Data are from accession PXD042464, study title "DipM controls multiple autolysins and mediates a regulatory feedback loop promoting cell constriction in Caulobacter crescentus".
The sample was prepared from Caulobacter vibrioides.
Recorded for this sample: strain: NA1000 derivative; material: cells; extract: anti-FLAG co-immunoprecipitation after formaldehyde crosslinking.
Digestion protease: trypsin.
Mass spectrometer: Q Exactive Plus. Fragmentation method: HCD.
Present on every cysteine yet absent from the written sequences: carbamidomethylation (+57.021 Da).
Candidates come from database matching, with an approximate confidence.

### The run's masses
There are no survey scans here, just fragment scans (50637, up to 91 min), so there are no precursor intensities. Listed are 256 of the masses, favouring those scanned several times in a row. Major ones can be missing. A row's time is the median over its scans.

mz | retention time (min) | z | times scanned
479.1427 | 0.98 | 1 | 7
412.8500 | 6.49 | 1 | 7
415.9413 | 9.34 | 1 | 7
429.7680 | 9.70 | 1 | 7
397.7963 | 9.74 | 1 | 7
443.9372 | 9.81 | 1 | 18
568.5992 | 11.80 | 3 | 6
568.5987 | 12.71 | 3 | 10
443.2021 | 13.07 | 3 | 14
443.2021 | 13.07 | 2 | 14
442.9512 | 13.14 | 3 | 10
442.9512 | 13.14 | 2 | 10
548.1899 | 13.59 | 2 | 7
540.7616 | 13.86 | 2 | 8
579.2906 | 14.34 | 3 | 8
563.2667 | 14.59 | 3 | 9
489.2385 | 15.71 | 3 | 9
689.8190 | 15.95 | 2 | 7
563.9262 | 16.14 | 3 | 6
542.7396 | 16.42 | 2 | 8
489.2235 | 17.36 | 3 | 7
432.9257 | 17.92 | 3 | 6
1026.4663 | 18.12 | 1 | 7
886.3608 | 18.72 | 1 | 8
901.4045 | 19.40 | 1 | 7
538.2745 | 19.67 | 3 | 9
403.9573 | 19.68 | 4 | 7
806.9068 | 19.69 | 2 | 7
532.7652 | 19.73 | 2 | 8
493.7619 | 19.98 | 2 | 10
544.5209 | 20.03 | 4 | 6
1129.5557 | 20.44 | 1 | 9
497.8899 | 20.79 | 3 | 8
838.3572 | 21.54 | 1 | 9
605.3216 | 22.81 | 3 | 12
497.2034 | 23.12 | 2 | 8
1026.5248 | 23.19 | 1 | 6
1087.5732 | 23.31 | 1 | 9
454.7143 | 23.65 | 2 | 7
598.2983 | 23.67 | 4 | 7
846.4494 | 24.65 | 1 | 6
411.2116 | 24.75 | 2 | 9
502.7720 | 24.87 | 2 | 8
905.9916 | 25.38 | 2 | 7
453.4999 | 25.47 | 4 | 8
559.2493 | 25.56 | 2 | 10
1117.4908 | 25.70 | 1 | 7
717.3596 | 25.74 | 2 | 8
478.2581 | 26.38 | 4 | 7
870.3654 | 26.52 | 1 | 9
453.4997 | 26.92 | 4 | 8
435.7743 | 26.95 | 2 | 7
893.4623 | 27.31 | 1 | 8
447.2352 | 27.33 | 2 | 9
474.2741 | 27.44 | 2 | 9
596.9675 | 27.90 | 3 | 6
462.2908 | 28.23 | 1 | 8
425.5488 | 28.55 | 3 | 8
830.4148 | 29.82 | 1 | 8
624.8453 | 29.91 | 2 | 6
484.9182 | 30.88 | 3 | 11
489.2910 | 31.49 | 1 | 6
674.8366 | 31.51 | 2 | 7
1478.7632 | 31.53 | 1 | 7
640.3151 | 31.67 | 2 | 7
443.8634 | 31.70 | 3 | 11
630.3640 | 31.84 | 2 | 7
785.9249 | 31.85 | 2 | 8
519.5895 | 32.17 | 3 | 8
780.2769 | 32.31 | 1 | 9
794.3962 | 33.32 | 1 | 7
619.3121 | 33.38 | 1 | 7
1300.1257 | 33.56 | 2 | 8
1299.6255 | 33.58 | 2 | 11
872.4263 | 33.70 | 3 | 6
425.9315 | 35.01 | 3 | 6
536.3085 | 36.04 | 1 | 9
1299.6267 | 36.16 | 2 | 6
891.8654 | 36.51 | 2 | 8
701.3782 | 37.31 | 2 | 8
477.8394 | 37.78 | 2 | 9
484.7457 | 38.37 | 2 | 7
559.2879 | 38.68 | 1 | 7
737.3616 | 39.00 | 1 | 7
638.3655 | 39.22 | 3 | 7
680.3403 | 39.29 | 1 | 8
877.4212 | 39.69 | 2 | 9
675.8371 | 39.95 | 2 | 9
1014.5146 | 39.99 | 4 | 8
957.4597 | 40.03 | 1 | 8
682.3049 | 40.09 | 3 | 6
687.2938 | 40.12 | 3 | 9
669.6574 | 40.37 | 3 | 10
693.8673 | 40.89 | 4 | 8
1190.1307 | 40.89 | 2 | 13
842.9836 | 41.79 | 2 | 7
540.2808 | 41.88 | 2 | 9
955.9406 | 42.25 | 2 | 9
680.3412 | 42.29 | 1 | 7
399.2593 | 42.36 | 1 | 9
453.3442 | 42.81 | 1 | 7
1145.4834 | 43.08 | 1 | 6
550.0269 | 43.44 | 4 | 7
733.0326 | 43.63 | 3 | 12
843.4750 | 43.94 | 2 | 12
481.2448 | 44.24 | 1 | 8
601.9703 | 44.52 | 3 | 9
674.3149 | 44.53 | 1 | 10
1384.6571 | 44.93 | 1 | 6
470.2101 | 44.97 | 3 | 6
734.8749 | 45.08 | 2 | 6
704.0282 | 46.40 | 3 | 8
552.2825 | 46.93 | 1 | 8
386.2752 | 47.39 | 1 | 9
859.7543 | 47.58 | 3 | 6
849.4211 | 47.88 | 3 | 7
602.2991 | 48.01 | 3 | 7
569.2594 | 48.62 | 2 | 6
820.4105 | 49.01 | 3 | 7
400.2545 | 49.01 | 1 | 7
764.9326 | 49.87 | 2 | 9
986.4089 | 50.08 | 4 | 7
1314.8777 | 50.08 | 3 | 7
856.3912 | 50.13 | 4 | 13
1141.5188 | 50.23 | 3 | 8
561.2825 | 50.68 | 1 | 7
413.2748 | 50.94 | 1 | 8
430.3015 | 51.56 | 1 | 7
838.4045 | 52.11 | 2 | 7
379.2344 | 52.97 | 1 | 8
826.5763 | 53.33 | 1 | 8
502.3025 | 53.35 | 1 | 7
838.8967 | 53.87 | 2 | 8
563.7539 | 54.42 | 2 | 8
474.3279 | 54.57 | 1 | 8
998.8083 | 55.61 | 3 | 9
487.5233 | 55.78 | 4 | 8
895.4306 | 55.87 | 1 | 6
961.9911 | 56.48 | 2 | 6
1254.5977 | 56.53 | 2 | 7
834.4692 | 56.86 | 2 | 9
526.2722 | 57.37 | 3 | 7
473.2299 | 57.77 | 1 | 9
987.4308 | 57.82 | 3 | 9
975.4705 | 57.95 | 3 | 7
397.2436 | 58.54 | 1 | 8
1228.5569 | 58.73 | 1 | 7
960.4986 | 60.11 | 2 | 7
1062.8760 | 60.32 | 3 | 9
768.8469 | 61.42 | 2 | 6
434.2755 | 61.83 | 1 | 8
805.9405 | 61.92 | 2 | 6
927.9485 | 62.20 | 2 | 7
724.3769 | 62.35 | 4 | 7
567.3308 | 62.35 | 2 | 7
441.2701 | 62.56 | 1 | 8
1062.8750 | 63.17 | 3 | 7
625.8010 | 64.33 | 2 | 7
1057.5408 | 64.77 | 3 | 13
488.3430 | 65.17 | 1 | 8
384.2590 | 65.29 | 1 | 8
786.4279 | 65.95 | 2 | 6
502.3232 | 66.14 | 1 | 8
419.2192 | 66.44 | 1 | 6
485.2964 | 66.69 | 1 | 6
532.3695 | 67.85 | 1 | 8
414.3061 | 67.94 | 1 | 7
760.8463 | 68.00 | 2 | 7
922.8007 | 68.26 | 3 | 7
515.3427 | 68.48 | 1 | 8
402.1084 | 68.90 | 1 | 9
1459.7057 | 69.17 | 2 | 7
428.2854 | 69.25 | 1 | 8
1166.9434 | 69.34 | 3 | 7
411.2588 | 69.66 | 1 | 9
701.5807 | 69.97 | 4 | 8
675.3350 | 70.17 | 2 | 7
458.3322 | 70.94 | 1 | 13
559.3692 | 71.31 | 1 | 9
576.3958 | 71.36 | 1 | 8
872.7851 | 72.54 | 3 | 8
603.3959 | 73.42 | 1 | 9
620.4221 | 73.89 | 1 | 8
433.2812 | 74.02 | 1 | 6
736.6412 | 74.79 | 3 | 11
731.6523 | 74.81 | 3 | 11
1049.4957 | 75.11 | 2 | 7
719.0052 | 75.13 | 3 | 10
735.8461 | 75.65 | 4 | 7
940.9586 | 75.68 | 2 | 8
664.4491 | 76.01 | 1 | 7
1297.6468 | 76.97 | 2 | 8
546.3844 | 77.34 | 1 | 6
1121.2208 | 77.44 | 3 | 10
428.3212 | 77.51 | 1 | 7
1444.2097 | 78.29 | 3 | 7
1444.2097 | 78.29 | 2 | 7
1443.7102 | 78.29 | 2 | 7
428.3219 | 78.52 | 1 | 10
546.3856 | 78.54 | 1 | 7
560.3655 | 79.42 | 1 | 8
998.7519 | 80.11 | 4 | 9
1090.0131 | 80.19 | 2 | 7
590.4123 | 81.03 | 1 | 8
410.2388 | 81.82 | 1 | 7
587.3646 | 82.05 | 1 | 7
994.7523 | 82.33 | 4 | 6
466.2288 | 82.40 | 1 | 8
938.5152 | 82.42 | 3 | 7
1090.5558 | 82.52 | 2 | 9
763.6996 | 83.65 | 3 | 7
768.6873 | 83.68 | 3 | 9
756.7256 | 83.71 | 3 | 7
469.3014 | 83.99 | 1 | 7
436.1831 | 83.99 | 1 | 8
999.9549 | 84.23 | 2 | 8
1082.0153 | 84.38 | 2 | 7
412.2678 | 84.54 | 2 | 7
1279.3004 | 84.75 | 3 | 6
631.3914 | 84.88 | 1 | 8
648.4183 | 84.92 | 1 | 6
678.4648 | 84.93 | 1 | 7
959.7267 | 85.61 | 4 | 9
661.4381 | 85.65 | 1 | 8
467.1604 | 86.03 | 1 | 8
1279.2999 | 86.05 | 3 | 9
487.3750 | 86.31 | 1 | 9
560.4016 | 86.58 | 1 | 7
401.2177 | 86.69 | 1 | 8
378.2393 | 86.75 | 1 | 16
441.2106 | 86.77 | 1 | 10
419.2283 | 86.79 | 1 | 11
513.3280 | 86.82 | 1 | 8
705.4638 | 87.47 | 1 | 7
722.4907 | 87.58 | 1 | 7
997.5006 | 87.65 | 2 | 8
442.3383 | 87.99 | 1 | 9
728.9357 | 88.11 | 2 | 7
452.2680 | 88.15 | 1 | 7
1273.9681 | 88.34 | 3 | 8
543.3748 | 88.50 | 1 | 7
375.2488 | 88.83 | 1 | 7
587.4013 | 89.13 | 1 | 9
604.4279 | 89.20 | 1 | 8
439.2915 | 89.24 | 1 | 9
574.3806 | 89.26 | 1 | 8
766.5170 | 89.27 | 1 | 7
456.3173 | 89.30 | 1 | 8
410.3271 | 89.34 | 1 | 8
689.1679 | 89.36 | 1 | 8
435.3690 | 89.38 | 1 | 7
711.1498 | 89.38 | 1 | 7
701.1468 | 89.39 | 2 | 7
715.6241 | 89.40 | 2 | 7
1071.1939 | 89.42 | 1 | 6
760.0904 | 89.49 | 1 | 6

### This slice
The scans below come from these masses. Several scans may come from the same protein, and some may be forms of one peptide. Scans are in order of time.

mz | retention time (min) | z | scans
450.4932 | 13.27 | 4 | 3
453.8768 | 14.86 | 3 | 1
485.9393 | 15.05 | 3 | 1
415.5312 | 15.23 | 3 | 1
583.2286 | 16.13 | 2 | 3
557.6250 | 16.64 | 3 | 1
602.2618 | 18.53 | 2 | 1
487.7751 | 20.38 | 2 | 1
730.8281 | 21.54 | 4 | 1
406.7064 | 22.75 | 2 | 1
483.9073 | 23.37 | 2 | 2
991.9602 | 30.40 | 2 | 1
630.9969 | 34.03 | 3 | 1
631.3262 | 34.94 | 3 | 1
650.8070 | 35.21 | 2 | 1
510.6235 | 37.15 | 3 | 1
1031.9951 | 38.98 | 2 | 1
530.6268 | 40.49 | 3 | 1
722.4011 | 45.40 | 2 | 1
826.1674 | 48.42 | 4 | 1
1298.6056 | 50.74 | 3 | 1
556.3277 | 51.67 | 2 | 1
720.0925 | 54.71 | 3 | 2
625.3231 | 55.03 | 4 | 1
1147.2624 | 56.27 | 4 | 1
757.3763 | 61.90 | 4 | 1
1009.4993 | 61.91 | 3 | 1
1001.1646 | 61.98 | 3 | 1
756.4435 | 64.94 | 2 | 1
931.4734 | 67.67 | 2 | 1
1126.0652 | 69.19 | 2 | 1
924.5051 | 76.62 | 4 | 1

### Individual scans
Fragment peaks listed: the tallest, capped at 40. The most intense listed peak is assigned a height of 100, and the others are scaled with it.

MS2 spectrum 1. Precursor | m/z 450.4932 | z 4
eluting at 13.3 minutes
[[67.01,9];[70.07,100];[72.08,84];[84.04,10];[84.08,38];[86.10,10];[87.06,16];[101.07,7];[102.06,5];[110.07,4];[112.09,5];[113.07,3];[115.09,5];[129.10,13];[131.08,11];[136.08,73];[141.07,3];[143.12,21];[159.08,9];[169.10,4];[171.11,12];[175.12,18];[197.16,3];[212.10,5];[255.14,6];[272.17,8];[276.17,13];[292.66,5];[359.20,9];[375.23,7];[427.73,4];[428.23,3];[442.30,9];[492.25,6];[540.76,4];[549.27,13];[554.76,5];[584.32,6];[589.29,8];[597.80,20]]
Peak annotations: [(175.12, "y1"), (272.17, "y2"), (359.20, "y3"), (584.32, "y5"), (292.66, "y5²⁺"), (427.73, "y7²⁺"), (492.25, "y8²⁺"), (549.27, "y9²⁺"), (597.80, "y10²⁺"), (442.30, "b4"), (255.14, "y2-NH3"), (540.76, "y9-NH3²⁺"), (589.29, "y10-NH3²⁺"), (212.10, "internal PN"), (70.07, "Imm-P"), (72.08, "Imm-V"), (84.04, "Imm-E-H2O"), (84.08, "Imm-K-NH3"), (86.10, "Imm-L/I"), (87.06, "Imm-N"), (101.07, "Imm-Q"), (102.06, "Imm-E"), (112.09, "Imm-R-NH3"), (136.08, "Imm-Y")]
Call: KTVIYPNERNPQSPR, 99%

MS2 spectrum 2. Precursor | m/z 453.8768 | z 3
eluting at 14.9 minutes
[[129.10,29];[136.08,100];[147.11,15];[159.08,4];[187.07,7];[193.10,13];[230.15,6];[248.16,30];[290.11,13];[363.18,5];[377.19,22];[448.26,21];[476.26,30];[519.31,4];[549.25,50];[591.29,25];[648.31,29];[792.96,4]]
Peak annotations: [(147.11, "y1"), (248.16, "y2"), (363.18, "y3"), (549.25, "y5"), (377.19, "b3"), (476.26, "b4"), (591.29, "b5"), (648.31, "b6"), (129.10, "y1-H2O"), (230.15, "y2-H2O"), (448.26, "a4"), (159.08, "internal GE-CO"), (187.07, "internal GE"), (136.08, "Imm-Y")]
Call: RYGVDGYGEDTK, 99%

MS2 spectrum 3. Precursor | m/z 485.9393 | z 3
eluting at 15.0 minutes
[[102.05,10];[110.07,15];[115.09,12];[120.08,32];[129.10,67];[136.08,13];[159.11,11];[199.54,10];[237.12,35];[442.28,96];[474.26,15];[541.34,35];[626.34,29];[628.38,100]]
Peak annotations: [(442.28, "y4"), (541.34, "y5"), (628.38, "y6"), (626.34, "b6")]
Call: INRGGQTTSVAVRP, 90%

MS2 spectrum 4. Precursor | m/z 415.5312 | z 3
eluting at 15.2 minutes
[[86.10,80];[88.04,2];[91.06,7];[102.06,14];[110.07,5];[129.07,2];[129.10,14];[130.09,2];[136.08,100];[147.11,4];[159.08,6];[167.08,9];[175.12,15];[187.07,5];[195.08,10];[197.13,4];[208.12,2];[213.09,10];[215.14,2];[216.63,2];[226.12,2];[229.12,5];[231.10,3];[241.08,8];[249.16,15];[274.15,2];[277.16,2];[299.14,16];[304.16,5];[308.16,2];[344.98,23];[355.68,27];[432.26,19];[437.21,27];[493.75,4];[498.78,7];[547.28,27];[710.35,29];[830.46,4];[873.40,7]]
Peak annotations: [(175.12, "y1"), (304.16, "y2"), (432.26, "y3"), (216.63, "y3²⁺"), (547.28, "y4"), (274.15, "y4²⁺"), (710.35, "y5"), (355.68, "y5²⁺"), (873.40, "y6"), (437.21, "y6²⁺"), (493.75, "y7²⁺"), (208.12, "y3-NH3²⁺"), (241.08, "b2-H2O"), (102.06, "a1"), (231.10, "a2"), (86.10, "Imm-L/I"), (88.04, "Imm-D"), (136.08, "Imm-Y")]
Call: EELYYDKER, 99%

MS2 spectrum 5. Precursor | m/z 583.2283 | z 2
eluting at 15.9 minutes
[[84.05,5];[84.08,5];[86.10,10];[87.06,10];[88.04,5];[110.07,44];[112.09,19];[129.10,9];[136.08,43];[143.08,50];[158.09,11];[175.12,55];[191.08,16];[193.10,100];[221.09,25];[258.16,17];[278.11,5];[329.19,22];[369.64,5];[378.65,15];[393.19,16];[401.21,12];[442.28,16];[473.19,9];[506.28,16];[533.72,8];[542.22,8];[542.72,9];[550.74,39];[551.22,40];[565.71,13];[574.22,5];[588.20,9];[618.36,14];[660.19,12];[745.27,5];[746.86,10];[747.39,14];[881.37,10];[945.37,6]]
Peak annotations: none
Call: not identified

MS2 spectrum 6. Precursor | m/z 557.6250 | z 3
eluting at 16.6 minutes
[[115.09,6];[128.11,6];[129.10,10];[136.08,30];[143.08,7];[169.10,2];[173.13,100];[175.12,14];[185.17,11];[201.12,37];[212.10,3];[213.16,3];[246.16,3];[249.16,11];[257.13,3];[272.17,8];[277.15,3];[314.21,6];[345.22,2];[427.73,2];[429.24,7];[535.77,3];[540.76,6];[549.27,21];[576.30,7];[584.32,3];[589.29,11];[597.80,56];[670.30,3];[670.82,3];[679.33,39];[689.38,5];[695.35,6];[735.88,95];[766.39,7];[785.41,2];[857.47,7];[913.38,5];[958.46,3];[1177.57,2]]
Compared with scan 1, this peptide measures about 128.09 Da lighter. Recurring here: scan 1's y1, y2, y5, y7²⁺, y9²⁺ and y10²⁺. Moved by the same mass: that scan's b4 to 314.21 (b3 here).
Peak annotations: [(175.12, "y1"), (272.17, "y2"), (584.32, "y5"), (427.73, "y7²⁺"), (549.27, "y9²⁺"), (597.80, "y10²⁺"), (679.33, "y11²⁺"), (735.88, "y12²⁺"), (785.41, "y13²⁺"), (201.12, "b2"), (314.21, "b3"), (540.76, "y9-NH3²⁺"), (1177.57, "y10-NH3"), (589.29, "y10-NH3²⁺"), (670.82, "y11-NH3²⁺"), (173.13, "a2"), (185.17, "internal VI-CO"), (212.10, "internal PN"), (213.16, "internal VI"), (249.16, "internal IY-CO"), (277.15, "internal IY"), (136.08, "Imm-Y")]
Call: TVIYPNERNPQSPR, 99%

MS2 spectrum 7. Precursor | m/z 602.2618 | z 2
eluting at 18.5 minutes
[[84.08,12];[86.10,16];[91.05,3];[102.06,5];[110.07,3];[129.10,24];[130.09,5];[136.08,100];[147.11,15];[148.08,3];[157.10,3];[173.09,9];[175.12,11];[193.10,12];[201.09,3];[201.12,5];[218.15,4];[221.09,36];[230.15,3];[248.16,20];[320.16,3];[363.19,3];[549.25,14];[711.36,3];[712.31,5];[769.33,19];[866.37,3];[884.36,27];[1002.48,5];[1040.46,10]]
Compared with scan 2, this peptide measures about 156.10 Da lighter. Recurring here: scan 2's y1, y2, y3 and y5. Shifted by that mass: scan 2's b3 to 221.09 (b2 here), b4 to 320.16 (b3 here).
Peak annotations: [(147.11, "y1"), (248.16, "y2"), (363.19, "y3"), (549.25, "y5"), (712.31, "y6"), (769.33, "y7"), (884.36, "y8"), (1040.46, "y10"), (221.09, "b2"), (320.16, "b3"), (129.10, "y1-H2O"), (130.09, "y1-NH3"), (230.15, "y2-H2O"), (193.10, "a2"), (157.10, "internal GV"), (84.08, "Imm-K-NH3"), (102.06, "Imm-E"), (136.08, "Imm-Y")]
Call: YGVDGYGEDTK, 99%

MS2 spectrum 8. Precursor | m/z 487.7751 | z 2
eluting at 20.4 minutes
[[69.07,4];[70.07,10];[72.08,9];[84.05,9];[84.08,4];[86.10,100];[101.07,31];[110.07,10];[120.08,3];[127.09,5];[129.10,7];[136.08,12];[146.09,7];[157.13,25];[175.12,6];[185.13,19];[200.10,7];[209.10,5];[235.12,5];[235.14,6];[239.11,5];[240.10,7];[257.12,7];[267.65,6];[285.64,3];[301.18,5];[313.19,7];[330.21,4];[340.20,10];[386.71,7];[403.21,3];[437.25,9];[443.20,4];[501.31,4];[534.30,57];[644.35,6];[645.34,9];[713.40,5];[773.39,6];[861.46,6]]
Peak annotations: [(340.20, "y3"), (437.25, "y4"), (534.30, "y5"), (267.65, "y5²⁺"), (861.46, "y8"), (185.13, "b2"), (313.19, "b3"), (386.71, "b7²⁺"), (645.34, "y6-NH3"), (773.39, "y7-NH3"), (157.13, "a2"), (200.10, "internal AQ"), (209.10, "internal HA"), (235.12, "internal PH"), (257.12, "internal QQ"), (403.21, "internal PPHA"), (70.07, "Imm-P"), (84.05, "Imm-Q-NH3"), (86.10, "Imm-L/I"), (101.07, "Imm-Q"), (110.07, "Imm-H")]
Call: IAQQPPHAL, 99%

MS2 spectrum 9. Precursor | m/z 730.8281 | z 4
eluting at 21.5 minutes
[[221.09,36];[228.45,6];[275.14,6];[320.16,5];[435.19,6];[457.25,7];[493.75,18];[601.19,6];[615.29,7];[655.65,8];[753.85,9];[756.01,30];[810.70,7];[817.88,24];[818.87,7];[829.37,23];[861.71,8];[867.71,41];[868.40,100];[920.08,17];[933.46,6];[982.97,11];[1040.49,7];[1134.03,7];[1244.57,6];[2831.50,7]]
Peak annotations: [(457.25, "y4"), (493.75, "y8²⁺"), (615.29, "y11²⁺"), (753.85, "y13²⁺"), (817.88, "y15²⁺"), (868.40, "y16²⁺"), (982.97, "y18²⁺"), (655.65, "y18³⁺"), (1040.49, "y19²⁺"), (756.01, "y21³⁺"), (829.37, "y23³⁺"), (867.71, "y24³⁺"), (221.09, "b2"), (320.16, "b3"), (435.19, "b4")]
Call: YGVDGYGEDTKTGANYGADNQMRPGQR, 90%

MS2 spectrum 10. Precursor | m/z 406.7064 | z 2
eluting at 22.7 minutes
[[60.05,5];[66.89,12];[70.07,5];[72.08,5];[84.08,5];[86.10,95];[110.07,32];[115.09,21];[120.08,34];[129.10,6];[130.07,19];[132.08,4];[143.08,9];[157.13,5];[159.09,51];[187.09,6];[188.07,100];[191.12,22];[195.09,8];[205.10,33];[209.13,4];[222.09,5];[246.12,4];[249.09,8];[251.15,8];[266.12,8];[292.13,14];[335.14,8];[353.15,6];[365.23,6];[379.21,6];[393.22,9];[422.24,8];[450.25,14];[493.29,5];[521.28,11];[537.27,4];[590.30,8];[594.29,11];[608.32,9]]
Peak annotations: [(205.10, "y1"), (292.13, "y2"), (143.08, "b2"), (393.22, "b4"), (450.25, "b5"), (521.28, "b6"), (608.32, "b7"), (187.09, "y1-H2O"), (590.30, "b7-H2O"), (115.09, "a2"), (365.23, "a4"), (493.29, "a6"), (195.09, "internal HG"), (251.15, "internal IH"), (266.12, "internal HGA"), (353.15, "internal HGAS"), (379.21, "internal AIHG"), (60.05, "Imm-S"), (86.10, "Imm-L/I"), (110.07, "Imm-H"), (159.09, "Imm-W")]
Call: AAIHGASW, 98%

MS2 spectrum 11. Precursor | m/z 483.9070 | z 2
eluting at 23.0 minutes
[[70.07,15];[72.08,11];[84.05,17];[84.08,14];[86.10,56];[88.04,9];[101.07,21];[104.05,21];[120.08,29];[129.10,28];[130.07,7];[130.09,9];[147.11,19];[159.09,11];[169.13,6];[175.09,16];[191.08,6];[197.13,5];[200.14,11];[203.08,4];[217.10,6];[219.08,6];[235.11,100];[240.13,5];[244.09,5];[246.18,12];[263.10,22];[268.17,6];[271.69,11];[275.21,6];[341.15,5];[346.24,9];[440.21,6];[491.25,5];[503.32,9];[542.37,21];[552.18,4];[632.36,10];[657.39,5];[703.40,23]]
Peak annotations: none
Call: unidentified

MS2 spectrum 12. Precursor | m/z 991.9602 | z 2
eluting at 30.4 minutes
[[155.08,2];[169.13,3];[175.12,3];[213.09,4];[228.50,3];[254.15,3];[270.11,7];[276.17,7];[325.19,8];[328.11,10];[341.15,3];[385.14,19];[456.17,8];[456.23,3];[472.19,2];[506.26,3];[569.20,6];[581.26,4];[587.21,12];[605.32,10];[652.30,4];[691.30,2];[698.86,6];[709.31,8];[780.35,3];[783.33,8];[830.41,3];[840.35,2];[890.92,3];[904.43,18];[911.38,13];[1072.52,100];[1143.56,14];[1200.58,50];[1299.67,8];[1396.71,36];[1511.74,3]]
Peak annotations: [(175.12, "y1"), (276.17, "y2"), (506.26, "y4"), (605.32, "y5"), (904.43, "y8"), (1072.52, "y10"), (1143.56, "y11"), (1200.58, "y12"), (1299.67, "y13"), (1396.71, "y14"), (698.86, "y14²⁺"), (1511.74, "y15"), (890.92, "y18²⁺"), (472.19, "b5"), (587.21, "b6"), (783.33, "b8"), (840.35, "b9"), (911.38, "b10"), (569.20, "b6-H2O"), (155.08, "internal GP"), (213.09, "internal PD"), (254.15, "internal PVG"), (270.11, "internal GPD"), (325.19, "internal PVGA"), (328.11, "internal PDD"), (341.15, "internal AGPD"), (385.14, "internal GPDD")]
Call: MAGPDDPVGAPAPSDVTETR, 99%

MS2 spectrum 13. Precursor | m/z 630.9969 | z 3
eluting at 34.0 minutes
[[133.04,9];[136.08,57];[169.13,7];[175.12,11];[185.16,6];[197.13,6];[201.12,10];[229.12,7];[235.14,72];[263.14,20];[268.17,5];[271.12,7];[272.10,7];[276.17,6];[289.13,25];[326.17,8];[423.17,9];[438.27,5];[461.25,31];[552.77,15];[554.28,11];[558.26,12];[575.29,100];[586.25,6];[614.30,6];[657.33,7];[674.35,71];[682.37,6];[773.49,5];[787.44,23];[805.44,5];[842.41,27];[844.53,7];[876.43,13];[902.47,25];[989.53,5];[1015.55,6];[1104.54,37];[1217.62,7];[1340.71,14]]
Peak annotations: [(175.12, "y1"), (276.17, "y2"), (461.25, "y4"), (575.29, "y5"), (674.35, "y6"), (787.44, "y7"), (902.47, "y8"), (1015.55, "y9"), (1340.71, "y12"), (263.14, "b2"), (423.17, "b3"), (876.43, "b7"), (1104.54, "b9"), (552.77, "b9²⁺"), (1217.62, "b10"), (558.26, "y5-NH3"), (657.33, "y6-NH3"), (235.14, "a2"), (169.13, "internal PV-CO"), (197.13, "internal PV"), (201.12, "internal VE-CO"), (229.12, "internal VE"), (289.13, "internal CK"), (326.17, "internal PVE"), (554.28, "internal PVELD"), (133.04, "Imm-C(cam)"), (136.08, "Imm-Y")]
Call: YVCKPVELDIVNGQTR, 99%

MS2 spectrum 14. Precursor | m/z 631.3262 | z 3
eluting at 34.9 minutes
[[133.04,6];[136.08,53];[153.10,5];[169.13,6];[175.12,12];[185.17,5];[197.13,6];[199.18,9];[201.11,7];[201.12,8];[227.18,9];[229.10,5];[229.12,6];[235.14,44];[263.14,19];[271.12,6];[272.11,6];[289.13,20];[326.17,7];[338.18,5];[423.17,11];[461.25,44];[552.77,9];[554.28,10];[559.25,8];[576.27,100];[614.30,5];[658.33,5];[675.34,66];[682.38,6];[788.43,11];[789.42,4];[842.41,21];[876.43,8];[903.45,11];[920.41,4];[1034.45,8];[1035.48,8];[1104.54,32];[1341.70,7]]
Against scan 13, this peptide measures about 0.99 Da heavier. Shared peaks include that scan's b2, b3, b7, b9, b9²⁺, y1 and y4. Shifted by that mass: scan 13's y5 to 576.27, y6 to 675.34, y7 to 788.43, y8 to 903.45, y12 to 1341.70.
Peak annotations: [(175.12, "y1"), (461.25, "y4"), (576.27, "y5"), (675.34, "y6"), (338.18, "y6²⁺"), (788.43, "y7"), (903.45, "y8"), (1341.70, "y12"), (263.14, "b2"), (423.17, "b3"), (876.43, "b7"), (1104.54, "b9"), (552.77, "b9²⁺"), (559.25, "y5-NH3"), (235.14, "a2"), (169.13, "internal PV-CO"), (197.13, "internal PV"), (201.12, "internal VE-CO"), (229.12, "internal VE"), (289.13, "internal CK"), (326.17, "internal PVE"), (554.28, "internal PVELD"), (133.04, "Imm-C(cam)"), (136.08, "Imm-Y")]
Call: YVCKPVELDIVN(deam)GQTR, 99%

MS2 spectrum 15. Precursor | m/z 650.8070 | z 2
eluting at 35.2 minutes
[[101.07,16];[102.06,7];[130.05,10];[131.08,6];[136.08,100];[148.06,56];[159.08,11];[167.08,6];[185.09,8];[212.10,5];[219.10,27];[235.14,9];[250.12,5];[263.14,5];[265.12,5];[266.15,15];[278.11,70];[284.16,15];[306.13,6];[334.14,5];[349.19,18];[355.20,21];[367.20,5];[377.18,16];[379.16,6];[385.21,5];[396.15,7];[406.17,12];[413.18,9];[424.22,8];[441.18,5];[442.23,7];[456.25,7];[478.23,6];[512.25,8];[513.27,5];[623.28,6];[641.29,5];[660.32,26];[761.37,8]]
Peak annotations: none
Call: unknown

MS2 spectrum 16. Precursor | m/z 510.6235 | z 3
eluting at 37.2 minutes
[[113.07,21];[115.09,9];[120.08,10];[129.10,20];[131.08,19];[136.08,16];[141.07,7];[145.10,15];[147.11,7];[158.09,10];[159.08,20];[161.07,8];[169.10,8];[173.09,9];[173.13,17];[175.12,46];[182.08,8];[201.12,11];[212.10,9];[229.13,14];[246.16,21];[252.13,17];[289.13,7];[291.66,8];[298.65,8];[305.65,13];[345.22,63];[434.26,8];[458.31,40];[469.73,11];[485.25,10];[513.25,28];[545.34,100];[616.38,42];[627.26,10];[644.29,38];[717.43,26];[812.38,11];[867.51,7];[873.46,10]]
Peak annotations: [(147.11, "y1"), (873.46, "y9"), (434.26, "y13³⁺"), (159.08, "b2"), (129.10, "y1-H2O"), (141.07, "b2-H2O"), (212.10, "b3-H2O"), (131.08, "a2")]
Call: ASASVLKDGDALAALK, 60%; other, 40%

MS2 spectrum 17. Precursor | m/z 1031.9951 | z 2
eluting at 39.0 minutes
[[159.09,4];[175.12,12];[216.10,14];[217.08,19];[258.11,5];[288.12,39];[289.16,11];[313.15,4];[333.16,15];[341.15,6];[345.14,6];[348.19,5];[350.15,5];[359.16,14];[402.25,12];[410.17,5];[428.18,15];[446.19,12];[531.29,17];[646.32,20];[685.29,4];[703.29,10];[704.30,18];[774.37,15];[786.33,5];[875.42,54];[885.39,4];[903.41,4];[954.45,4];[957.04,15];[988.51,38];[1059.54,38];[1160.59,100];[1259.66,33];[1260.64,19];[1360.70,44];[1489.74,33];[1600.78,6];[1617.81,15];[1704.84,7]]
Peak annotations: [(175.12, "y1"), (289.16, "y2"), (402.25, "y3"), (531.29, "y4"), (646.32, "y5"), (774.37, "y6"), (875.42, "y7"), (988.51, "y8"), (1059.54, "y9"), (1160.59, "y10"), (1259.66, "y11"), (1360.70, "y12"), (1489.74, "y13"), (1617.81, "y14"), (1704.84, "y15"), (217.08, "b2"), (288.12, "b3"), (359.16, "b4"), (446.19, "b5"), (703.29, "b7"), (903.41, "b9"), (1600.78, "y14-NH3"), (341.15, "b4-H2O"), (428.18, "b5-H2O"), (786.33, "b8-H2O"), (885.39, "b9-H2O"), (216.10, "internal SQ"), (258.11, "internal QE"), (345.14, "internal SQE")]
Call: TDAASQETVTALTQDELNR, 99%

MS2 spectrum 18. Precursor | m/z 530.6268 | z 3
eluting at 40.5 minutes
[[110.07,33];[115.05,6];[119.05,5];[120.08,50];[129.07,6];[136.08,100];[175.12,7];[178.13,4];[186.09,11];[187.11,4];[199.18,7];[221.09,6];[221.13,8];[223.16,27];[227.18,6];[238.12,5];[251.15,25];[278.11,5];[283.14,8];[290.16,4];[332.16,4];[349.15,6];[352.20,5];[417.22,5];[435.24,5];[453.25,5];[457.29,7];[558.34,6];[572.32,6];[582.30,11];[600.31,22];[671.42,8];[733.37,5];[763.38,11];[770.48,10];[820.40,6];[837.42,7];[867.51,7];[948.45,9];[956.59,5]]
Peak annotations: [(175.12, "y1"), (457.29, "y4"), (558.34, "y5"), (671.42, "y6"), (956.59, "y9"), (115.05, "b2"), (278.11, "internal GGY"), (136.08, "Imm-Y")]
Call: GGEGGYLSVVLTPGKR, 90%

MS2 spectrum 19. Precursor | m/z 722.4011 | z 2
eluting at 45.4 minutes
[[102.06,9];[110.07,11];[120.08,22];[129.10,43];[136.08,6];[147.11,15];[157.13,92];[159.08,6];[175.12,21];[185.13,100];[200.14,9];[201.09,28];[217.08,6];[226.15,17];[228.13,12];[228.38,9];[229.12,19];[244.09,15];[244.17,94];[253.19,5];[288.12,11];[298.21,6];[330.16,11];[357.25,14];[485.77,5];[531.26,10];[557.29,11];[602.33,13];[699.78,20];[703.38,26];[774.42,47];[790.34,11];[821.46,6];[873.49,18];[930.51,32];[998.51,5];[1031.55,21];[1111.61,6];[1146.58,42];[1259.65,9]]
Peak annotations: [(147.11, "y1"), (244.17, "y2"), (357.25, "y3"), (602.33, "y6"), (703.38, "y7"), (774.42, "y8"), (873.49, "y9"), (930.51, "y10"), (1031.55, "y11"), (1146.58, "y12"), (1259.65, "y13"), (185.13, "b2"), (298.21, "b3"), (129.10, "y1-H2O"), (226.15, "y2-H2O"), (157.13, "a2"), (159.08, "internal TG"), (217.08, "internal DT"), (228.13, "internal GVA"), (229.12, "internal ID"), (330.16, "internal IDT")]
Call: ALIDTGVATGGMIPK, 99%

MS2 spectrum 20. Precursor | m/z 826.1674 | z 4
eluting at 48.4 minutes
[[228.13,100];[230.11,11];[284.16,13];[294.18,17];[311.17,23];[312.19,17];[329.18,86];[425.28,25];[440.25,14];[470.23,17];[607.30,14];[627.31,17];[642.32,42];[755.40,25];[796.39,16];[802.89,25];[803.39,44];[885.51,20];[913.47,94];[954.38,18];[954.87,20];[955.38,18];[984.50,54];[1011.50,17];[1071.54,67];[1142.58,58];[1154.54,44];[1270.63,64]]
Peak annotations: [(470.23, "y4"), (642.32, "y6"), (755.40, "y7"), (913.47, "y9"), (984.50, "y10"), (1071.54, "y11"), (1142.58, "y12"), (1270.63, "y14"), (228.13, "b3"), (329.18, "b4"), (627.31, "y14-NH3²⁺"), (311.17, "b4-H2O"), (230.11, "internal AAS"), (294.18, "internal PTL-H2O"), (312.19, "internal PTL"), (425.28, "internal PTLL")]
Call: GAVTPTLLLEPHMANTGGGDVGAASASALTAHEGK, 90%

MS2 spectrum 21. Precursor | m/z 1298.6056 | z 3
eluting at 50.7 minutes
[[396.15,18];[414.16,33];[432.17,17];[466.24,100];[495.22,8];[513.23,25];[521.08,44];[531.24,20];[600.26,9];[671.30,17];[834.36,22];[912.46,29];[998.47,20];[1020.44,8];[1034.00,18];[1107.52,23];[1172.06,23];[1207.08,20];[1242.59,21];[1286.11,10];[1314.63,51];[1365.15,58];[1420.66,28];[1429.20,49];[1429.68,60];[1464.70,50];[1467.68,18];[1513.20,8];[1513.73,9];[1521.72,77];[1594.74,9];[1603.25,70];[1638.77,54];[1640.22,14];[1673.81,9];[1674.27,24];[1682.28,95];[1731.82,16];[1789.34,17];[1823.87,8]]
Peak annotations: [(466.24, "y4"), (1467.68, "y14"), (912.46, "y17²⁺"), (998.47, "y19²⁺"), (1034.00, "y20²⁺"), (1107.52, "y21²⁺"), (1207.08, "y23²⁺"), (1242.59, "y24²⁺"), (1286.11, "y25²⁺"), (1314.63, "y26²⁺"), (1365.15, "y27²⁺"), (1429.20, "y28²⁺"), (1464.70, "y29²⁺"), (1521.72, "y30²⁺"), (1603.25, "y31²⁺"), (1638.77, "y32²⁺"), (1682.28, "y33²⁺"), (1731.82, "y34²⁺"), (1789.34, "y35²⁺"), (432.17, "b5"), (531.24, "b6"), (1420.66, "y28-NH3²⁺"), (1513.20, "y30-NH3²⁺"), (1594.74, "y31-NH3²⁺"), (414.16, "b5-H2O"), (513.23, "b6-H2O"), (600.26, "b7-H2O"), (671.30, "b8-H2O"), (834.36, "b9-H2O"), (1020.44, "b11-NH3")]
Call: GTGTDVSAYNAQTGSAAQFAGDLSRPGLVSSCSVDGFSR, 99%

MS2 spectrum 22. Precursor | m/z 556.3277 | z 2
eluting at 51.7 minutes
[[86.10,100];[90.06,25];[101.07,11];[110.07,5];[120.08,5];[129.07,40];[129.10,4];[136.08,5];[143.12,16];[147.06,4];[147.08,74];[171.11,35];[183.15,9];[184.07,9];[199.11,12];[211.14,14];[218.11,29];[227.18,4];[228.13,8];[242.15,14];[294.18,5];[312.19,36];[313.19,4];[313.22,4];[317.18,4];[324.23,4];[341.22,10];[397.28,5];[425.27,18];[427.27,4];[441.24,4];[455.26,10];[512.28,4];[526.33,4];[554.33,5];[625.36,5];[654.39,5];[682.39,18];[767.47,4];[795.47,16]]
Peak annotations: [(90.06, "y1"), (147.08, "y2"), (218.11, "y3"), (317.18, "y4"), (171.11, "b2"), (242.15, "b3"), (341.22, "b4"), (455.26, "b6"), (554.33, "b7"), (625.36, "b8"), (682.39, "b9"), (795.47, "b10"), (129.07, "y2-H2O"), (143.12, "a2"), (313.22, "a4"), (427.27, "a6"), (526.33, "a7"), (654.39, "a9"), (767.47, "a10"), (228.13, "internal GAV"), (313.19, "internal VGGV"), (86.10, "Imm-L/I")]
Call: IGAVGGVAGIVAGA, 99%

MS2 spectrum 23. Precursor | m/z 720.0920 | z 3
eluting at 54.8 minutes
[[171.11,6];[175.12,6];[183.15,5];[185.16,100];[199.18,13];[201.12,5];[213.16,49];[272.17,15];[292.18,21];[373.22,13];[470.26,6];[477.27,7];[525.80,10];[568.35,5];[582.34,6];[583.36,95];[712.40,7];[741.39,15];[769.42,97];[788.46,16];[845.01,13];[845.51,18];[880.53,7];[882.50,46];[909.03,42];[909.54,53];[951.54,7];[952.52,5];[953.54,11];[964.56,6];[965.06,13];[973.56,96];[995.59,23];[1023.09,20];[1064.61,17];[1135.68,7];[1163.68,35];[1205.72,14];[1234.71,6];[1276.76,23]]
Peak annotations: [(175.12, "y1"), (272.17, "y2"), (373.22, "y3"), (292.18, "y5²⁺"), (712.40, "y6"), (769.42, "y7"), (882.50, "y8"), (995.59, "y9"), (1205.72, "y11"), (845.01, "y15²⁺"), (880.53, "y16²⁺"), (909.03, "y17²⁺"), (973.56, "y18²⁺"), (1023.09, "y19²⁺"), (213.16, "b2"), (470.26, "b5"), (953.54, "b9"), (477.27, "b9²⁺"), (525.80, "b10²⁺"), (1163.68, "b11"), (582.34, "b11²⁺"), (1276.76, "b12"), (788.46, "b15²⁺"), (964.56, "y18-H2O²⁺"), (185.16, "a2"), (1135.68, "a11"), (171.11, "internal IG"), (845.51, "y15²⁺ iso1"), (909.54, "y17²⁺ iso1"), (965.06, "y18-H2O²⁺ iso1")]
Call: IVEGAIVRDPILIGEPITPR, 99%

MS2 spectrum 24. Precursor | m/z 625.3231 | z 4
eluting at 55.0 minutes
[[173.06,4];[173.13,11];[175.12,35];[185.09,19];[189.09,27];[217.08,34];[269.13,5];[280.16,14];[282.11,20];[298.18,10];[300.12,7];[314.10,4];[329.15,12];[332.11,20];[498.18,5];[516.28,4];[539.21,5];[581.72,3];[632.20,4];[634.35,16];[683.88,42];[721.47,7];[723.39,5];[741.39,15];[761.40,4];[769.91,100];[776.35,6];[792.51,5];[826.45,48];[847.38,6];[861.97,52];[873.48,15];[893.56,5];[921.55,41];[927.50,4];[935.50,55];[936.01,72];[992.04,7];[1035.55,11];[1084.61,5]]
Peak annotations: [(175.12, "y1"), (873.48, "y7"), (634.35, "y10²⁺"), (683.88, "y11²⁺"), (741.39, "y12²⁺"), (769.91, "y13²⁺"), (826.45, "y14²⁺"), (861.97, "y15²⁺"), (935.50, "y16²⁺"), (992.04, "y17²⁺"), (1035.55, "y18²⁺"), (761.40, "y20³⁺"), (217.08, "b2"), (332.11, "b3"), (776.35, "b7"), (847.38, "b8"), (314.10, "b3-H2O"), (498.18, "b5-H2O"), (189.09, "a2"), (173.06, "internal GD"), (185.09, "internal PS"), (280.16, "internal PSI-H2O"), (282.11, "internal DPS-H2O"), (298.18, "internal PSI"), (300.12, "internal DPS"), (516.28, "internal PSIFA"), (936.01, "y16²⁺ iso1")]
Call: TDDPSIFAIGDVTHRPLPLYDR, 99%

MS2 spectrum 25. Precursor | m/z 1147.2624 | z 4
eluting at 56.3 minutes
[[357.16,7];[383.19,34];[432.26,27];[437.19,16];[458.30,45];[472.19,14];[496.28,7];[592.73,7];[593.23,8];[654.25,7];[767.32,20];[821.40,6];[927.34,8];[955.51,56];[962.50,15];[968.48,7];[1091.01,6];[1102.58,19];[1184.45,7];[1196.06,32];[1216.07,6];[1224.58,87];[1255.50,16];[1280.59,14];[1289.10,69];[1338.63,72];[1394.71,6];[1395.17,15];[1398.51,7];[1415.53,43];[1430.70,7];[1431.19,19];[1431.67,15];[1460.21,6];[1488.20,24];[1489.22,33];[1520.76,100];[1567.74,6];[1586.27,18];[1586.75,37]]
Peak annotations: [(432.26, "y3"), (1196.06, "y19²⁺"), (1224.58, "y20²⁺"), (1289.10, "y21²⁺"), (1338.63, "y22²⁺"), (1395.17, "y23²⁺"), (1430.70, "y24²⁺"), (1488.20, "y25²⁺"), (1586.27, "y27²⁺"), (437.19, "b3"), (654.25, "b5"), (767.32, "b6"), (927.34, "b7"), (1184.45, "b9"), (1255.50, "b10"), (1415.53, "b11"), (968.48, "y7-H2O"), (1216.07, "y20-NH3²⁺"), (1280.59, "y21-NH3²⁺"), (1398.51, "b11-NH3"), (357.16, "internal CPV"), (383.19, "internal PVDA"), (472.19, "internal CPVD"), (496.28, "internal PVDAI"), (1431.19, "y24²⁺ iso1"), (1586.75, "y27²⁺ iso1")]
Call: CIYCGLCQEACPVDAIVEGPNTEFATETREELYYDKER, 90%

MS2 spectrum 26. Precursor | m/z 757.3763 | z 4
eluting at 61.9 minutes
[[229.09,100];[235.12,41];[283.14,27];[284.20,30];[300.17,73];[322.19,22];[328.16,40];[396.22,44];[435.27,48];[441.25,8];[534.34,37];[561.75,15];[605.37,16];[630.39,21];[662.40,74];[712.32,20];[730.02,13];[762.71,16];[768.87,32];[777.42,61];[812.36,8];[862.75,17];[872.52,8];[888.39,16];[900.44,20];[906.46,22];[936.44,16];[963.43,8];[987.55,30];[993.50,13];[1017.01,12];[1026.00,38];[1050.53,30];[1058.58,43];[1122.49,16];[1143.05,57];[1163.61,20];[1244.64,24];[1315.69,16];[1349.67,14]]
Peak annotations: [(322.19, "y2"), (435.27, "y3"), (534.34, "y4"), (605.37, "y5"), (662.40, "y6"), (777.42, "y7"), (906.46, "y8"), (993.50, "y9"), (1050.53, "y10"), (1163.61, "y11"), (1349.67, "y13"), (1026.00, "y19²⁺"), (730.02, "y20³⁺"), (1143.05, "y21²⁺"), (862.75, "y24³⁺"), (900.44, "y25³⁺"), (229.09, "b3"), (328.16, "b4"), (441.25, "b5"), (1017.01, "y19-H2O²⁺"), (300.17, "a4"), (235.12, "internal PH"), (284.20, "internal LGL")]
Call: GGNVLGLMPHPDRAFDADLGSEDGAVLFR, 99%

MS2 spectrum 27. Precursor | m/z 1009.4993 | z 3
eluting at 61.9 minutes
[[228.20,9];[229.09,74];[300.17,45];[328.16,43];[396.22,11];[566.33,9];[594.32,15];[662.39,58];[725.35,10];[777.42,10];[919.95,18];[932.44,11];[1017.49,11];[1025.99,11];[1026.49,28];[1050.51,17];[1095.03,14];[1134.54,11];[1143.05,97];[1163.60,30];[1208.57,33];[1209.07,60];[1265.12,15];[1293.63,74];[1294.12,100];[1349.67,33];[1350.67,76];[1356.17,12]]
Same neutral mass as scan 26, in a different charge state and at about the same time. Recurring here: scan 26's b4, y6, y7, y10, y11, y13, y19²⁺ and y21²⁺.
Peak annotations: [(662.39, "y6"), (777.42, "y7"), (1050.51, "y10"), (1163.60, "y11"), (1349.67, "y13"), (919.95, "y17²⁺"), (1025.99, "y19²⁺"), (1143.05, "y21²⁺"), (1208.57, "y22²⁺"), (1265.12, "y23²⁺"), (1293.63, "y24²⁺"), (229.09, "b3"), (328.16, "b4"), (932.44, "b18²⁺"), (1017.49, "b20²⁺"), (1134.54, "y21-NH3²⁺"), (594.32, "b7-NH3"), (725.35, "b8-NH3"), (300.17, "a4"), (1209.07, "y22²⁺ iso1")]
Call: GGNVLGLMPHPDRAFDADLGSEDGAVLFR, 99%

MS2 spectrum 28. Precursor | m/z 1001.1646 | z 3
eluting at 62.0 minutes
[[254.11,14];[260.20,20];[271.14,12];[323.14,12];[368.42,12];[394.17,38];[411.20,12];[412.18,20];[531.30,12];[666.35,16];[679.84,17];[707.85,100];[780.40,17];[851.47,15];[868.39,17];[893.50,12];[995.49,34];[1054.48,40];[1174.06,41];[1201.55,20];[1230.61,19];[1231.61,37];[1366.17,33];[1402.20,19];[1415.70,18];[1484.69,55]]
Peak annotations: [(260.20, "y2"), (666.35, "y5"), (868.39, "y7"), (1054.48, "y8"), (1201.55, "y9"), (1484.69, "y11"), (1174.06, "y20²⁺"), (1230.61, "y21²⁺"), (1366.17, "y24²⁺"), (271.14, "b3"), (254.11, "b3-NH3"), (411.20, "b5-H2O"), (412.18, "b5-NH3"), (851.47, "b9-NH3"), (995.49, "precursor-NH3³⁺")]
Call: QAASAILGRPGPAPETPWFWSDQYDLK, 90%

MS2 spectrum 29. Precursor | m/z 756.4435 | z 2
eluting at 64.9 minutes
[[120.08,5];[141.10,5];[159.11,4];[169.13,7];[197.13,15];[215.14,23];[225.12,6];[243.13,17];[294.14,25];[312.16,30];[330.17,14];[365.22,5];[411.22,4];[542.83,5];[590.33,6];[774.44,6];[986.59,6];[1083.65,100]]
Peak annotations: [(590.33, "y5"), (774.44, "y7"), (986.59, "y9"), (1083.65, "y10"), (243.13, "b2"), (330.17, "b3"), (225.12, "b2-H2O"), (312.16, "b3-H2O"), (411.22, "b4-H2O"), (215.14, "a2"), (169.13, "internal VP-CO"), (197.13, "internal VP")]
Call: ELSVPVIALSQLSR, 90%

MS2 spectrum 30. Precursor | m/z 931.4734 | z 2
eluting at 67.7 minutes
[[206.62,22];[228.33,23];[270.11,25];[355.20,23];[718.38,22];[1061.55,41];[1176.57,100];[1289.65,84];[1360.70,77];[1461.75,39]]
Peak annotations: [(718.38, "y6"), (1061.55, "y9"), (1176.57, "y10"), (1289.65, "y11"), (1360.70, "y12"), (1461.75, "y13"), (270.11, "b3-H2O")]
Call: EASLTALDETLAEIETR, 90%

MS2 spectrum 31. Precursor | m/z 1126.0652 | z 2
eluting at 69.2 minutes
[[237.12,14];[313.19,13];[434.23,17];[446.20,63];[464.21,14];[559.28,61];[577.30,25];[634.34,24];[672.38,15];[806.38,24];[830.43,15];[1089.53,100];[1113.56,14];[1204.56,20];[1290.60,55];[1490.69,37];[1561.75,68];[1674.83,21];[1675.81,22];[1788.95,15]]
Peak annotations: [(434.23, "y4"), (634.34, "y6"), (806.38, "y8"), (1089.53, "y10"), (1290.60, "y12"), (1490.69, "y14"), (1561.75, "y15"), (1674.83, "y16"), (464.21, "b5"), (577.30, "b6"), (446.20, "b5-H2O"), (559.28, "b6-H2O"), (672.38, "b7-H2O"), (830.43, "b9-H2O"), (237.12, "a2"), (313.19, "internal AGAL")]
Call: TYAGALIASLSNPWGDTVDATK, 90%

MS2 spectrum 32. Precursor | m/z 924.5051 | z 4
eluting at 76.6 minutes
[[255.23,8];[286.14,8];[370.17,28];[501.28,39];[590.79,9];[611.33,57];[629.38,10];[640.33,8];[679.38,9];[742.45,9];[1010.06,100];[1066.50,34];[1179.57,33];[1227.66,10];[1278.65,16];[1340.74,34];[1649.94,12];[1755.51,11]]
Peak annotations: [(501.28, "y5"), (629.38, "y6"), (742.45, "y7"), (1227.66, "y12"), (1340.74, "y13"), (1649.94, "y16"), (1010.06, "y20²⁺"), (611.33, "b5"), (1066.50, "b9"), (1179.57, "b10"), (1278.65, "b11"), (286.14, "internal GVE"), (370.17, "internal PTGN")]
Call: HLFNVPDDQIVGVEIPTGNPLVIDLDAALKPTGAR, 90%

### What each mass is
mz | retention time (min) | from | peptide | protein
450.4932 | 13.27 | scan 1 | KTVIYPNERNPQSPR | nuoI
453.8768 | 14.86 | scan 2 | RYGVDGYGEDTK | Glucoamylase (A0A0H3C8W2)
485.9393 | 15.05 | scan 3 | INRGGQTTSVAVRP | cpaB
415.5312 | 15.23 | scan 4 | EELYYDKER | nuoI
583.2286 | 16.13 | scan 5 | unknown | -
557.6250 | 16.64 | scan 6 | TVIYPNERNPQSPR | nuoI
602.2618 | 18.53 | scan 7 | YGVDGYGEDTK | Glucoamylase (A0A0H3C8W2)
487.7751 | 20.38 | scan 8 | IAQQPPHAL | 3-hydroxybutyryl-CoA dehydratase (A0A0H3CCN9)
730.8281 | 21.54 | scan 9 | YGVDGYGEDTKTGANYGADNQMRPGQR | Glucoamylase (A0A0H3C8W2)
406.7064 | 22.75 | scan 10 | AAIHGASW | cdzD
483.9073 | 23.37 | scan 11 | unknown | -
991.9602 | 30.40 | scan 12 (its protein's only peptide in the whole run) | MAGPDDPVGAPAPSDVTETR | Uncharacterized protein (A0A0H3C4U2) (rests on one peptide)
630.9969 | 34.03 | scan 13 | YVCKPVELDIVNGQTR | purQ
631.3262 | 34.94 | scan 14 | YVCKPVELDIVN(deam)GQTR | purQ
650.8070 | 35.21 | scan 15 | unknown | -
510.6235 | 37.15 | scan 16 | ASASVLKDGDALAALK (uncertain) | Glucoamylase (A0A0H3C8W2), if the peptide is right
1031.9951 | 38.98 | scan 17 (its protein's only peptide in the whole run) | TDAASQETVTALTQDELNR | FeS assembly SUF system protein (A0A0H3C9H0) (rests on one peptide)
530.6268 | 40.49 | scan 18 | GGEGGYLSVVLTPGKR | cpaB
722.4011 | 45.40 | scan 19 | ALIDTGVATGGMIPK | argB
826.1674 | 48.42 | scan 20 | GAVTPTLLLEPHMANTGGGDVGAASASALTAHEGK | Glucoamylase (A0A0H3C8W2)
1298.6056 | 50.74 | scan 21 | GTGTDVSAYNAQTGSAAQFAGDLSRPGLVSSCSVDGFSR | stpC
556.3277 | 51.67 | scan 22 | IGAVGGVAGIVAGA | cdzD
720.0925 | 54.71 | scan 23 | IVEGAIVRDPILIGEPITPR | cpaB
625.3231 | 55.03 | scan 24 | TDDPSIFAIGDVTHRPLPLYDR | Phenylpropionate dioxygenase ferredoxin reductase subunit (A0A0H3CFH7)
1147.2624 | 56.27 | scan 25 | CIYCGLCQEACPVDAIVEGPNTEFATETREELYYDKER | nuoI
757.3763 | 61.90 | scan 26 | GGNVLGLMPHPDRAFDADLGSEDGAVLFR | purQ
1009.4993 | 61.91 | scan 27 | GGNVLGLMPHPDRAFDADLGSEDGAVLFR | purQ
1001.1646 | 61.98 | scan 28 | QAASAILGRPGPAPETPWFWSDQYDLK | Phenylpropionate dioxygenase ferredoxin reductase subunit (A0A0H3CFH7)
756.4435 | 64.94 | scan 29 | ELSVPVIALSQLSR | Replicative DNA helicase (A0A0H3C7A8)
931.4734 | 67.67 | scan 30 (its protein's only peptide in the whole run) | EASLTALDETLAEIETR | cheE (rests on one peptide)
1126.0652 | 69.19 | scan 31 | TYAGALIASLSNPWGDTVDATK | Glucoamylase (A0A0H3C8W2)
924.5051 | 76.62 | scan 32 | HLFNVPDDQIVGVEIPTGNPLVIDLDAALKPTGAR | gpmA

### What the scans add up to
- Scans 1, 4, 6 and 25: 4 peptides of NADH-quinone oxidoreductase subunit I (nuoI, Q9A6Y4). These scans cover residues 33-47 and 103-140 of its 163 residues.
- Scans 2, 7, 9, 20 and 31: 5 peptides of Glucoamylase (CCNA_02365, A0A0H3C8W2). These scans cover residues 158-192, 325-346 and 633-660 of its 771 residues. Scan 16 may belong here too.
- Scans 3, 18 and 23: 3 peptides of Pilus assembly protein CpaB (cpaB, A0A0H3CC71). These scans cover residues 122-141, 146-161 and 284-297 of its 297 residues.
- Scans 10 and 22: 2 peptides of Killing protein CdzD (cdzD, A0A0H3J1I9). These scans cover residues 39-46 and 50-63 of its 84 residues.
- Scans 13, 14, 26 and 27: 2 peptides of Phosphoribosylformylglycinamidine synthase subunit PurQ (purQ, Q9A5F3). These scans cover residues 111-126 and 186-214 of its 220 residues.
- Scans 24 and 28: 2 peptides of Phenylpropionate dioxygenase ferredoxin reductase subunit (CCNA_03640, A0A0H3CFH7). These scans cover residues 273-294 and 310-336 of its 412 residues.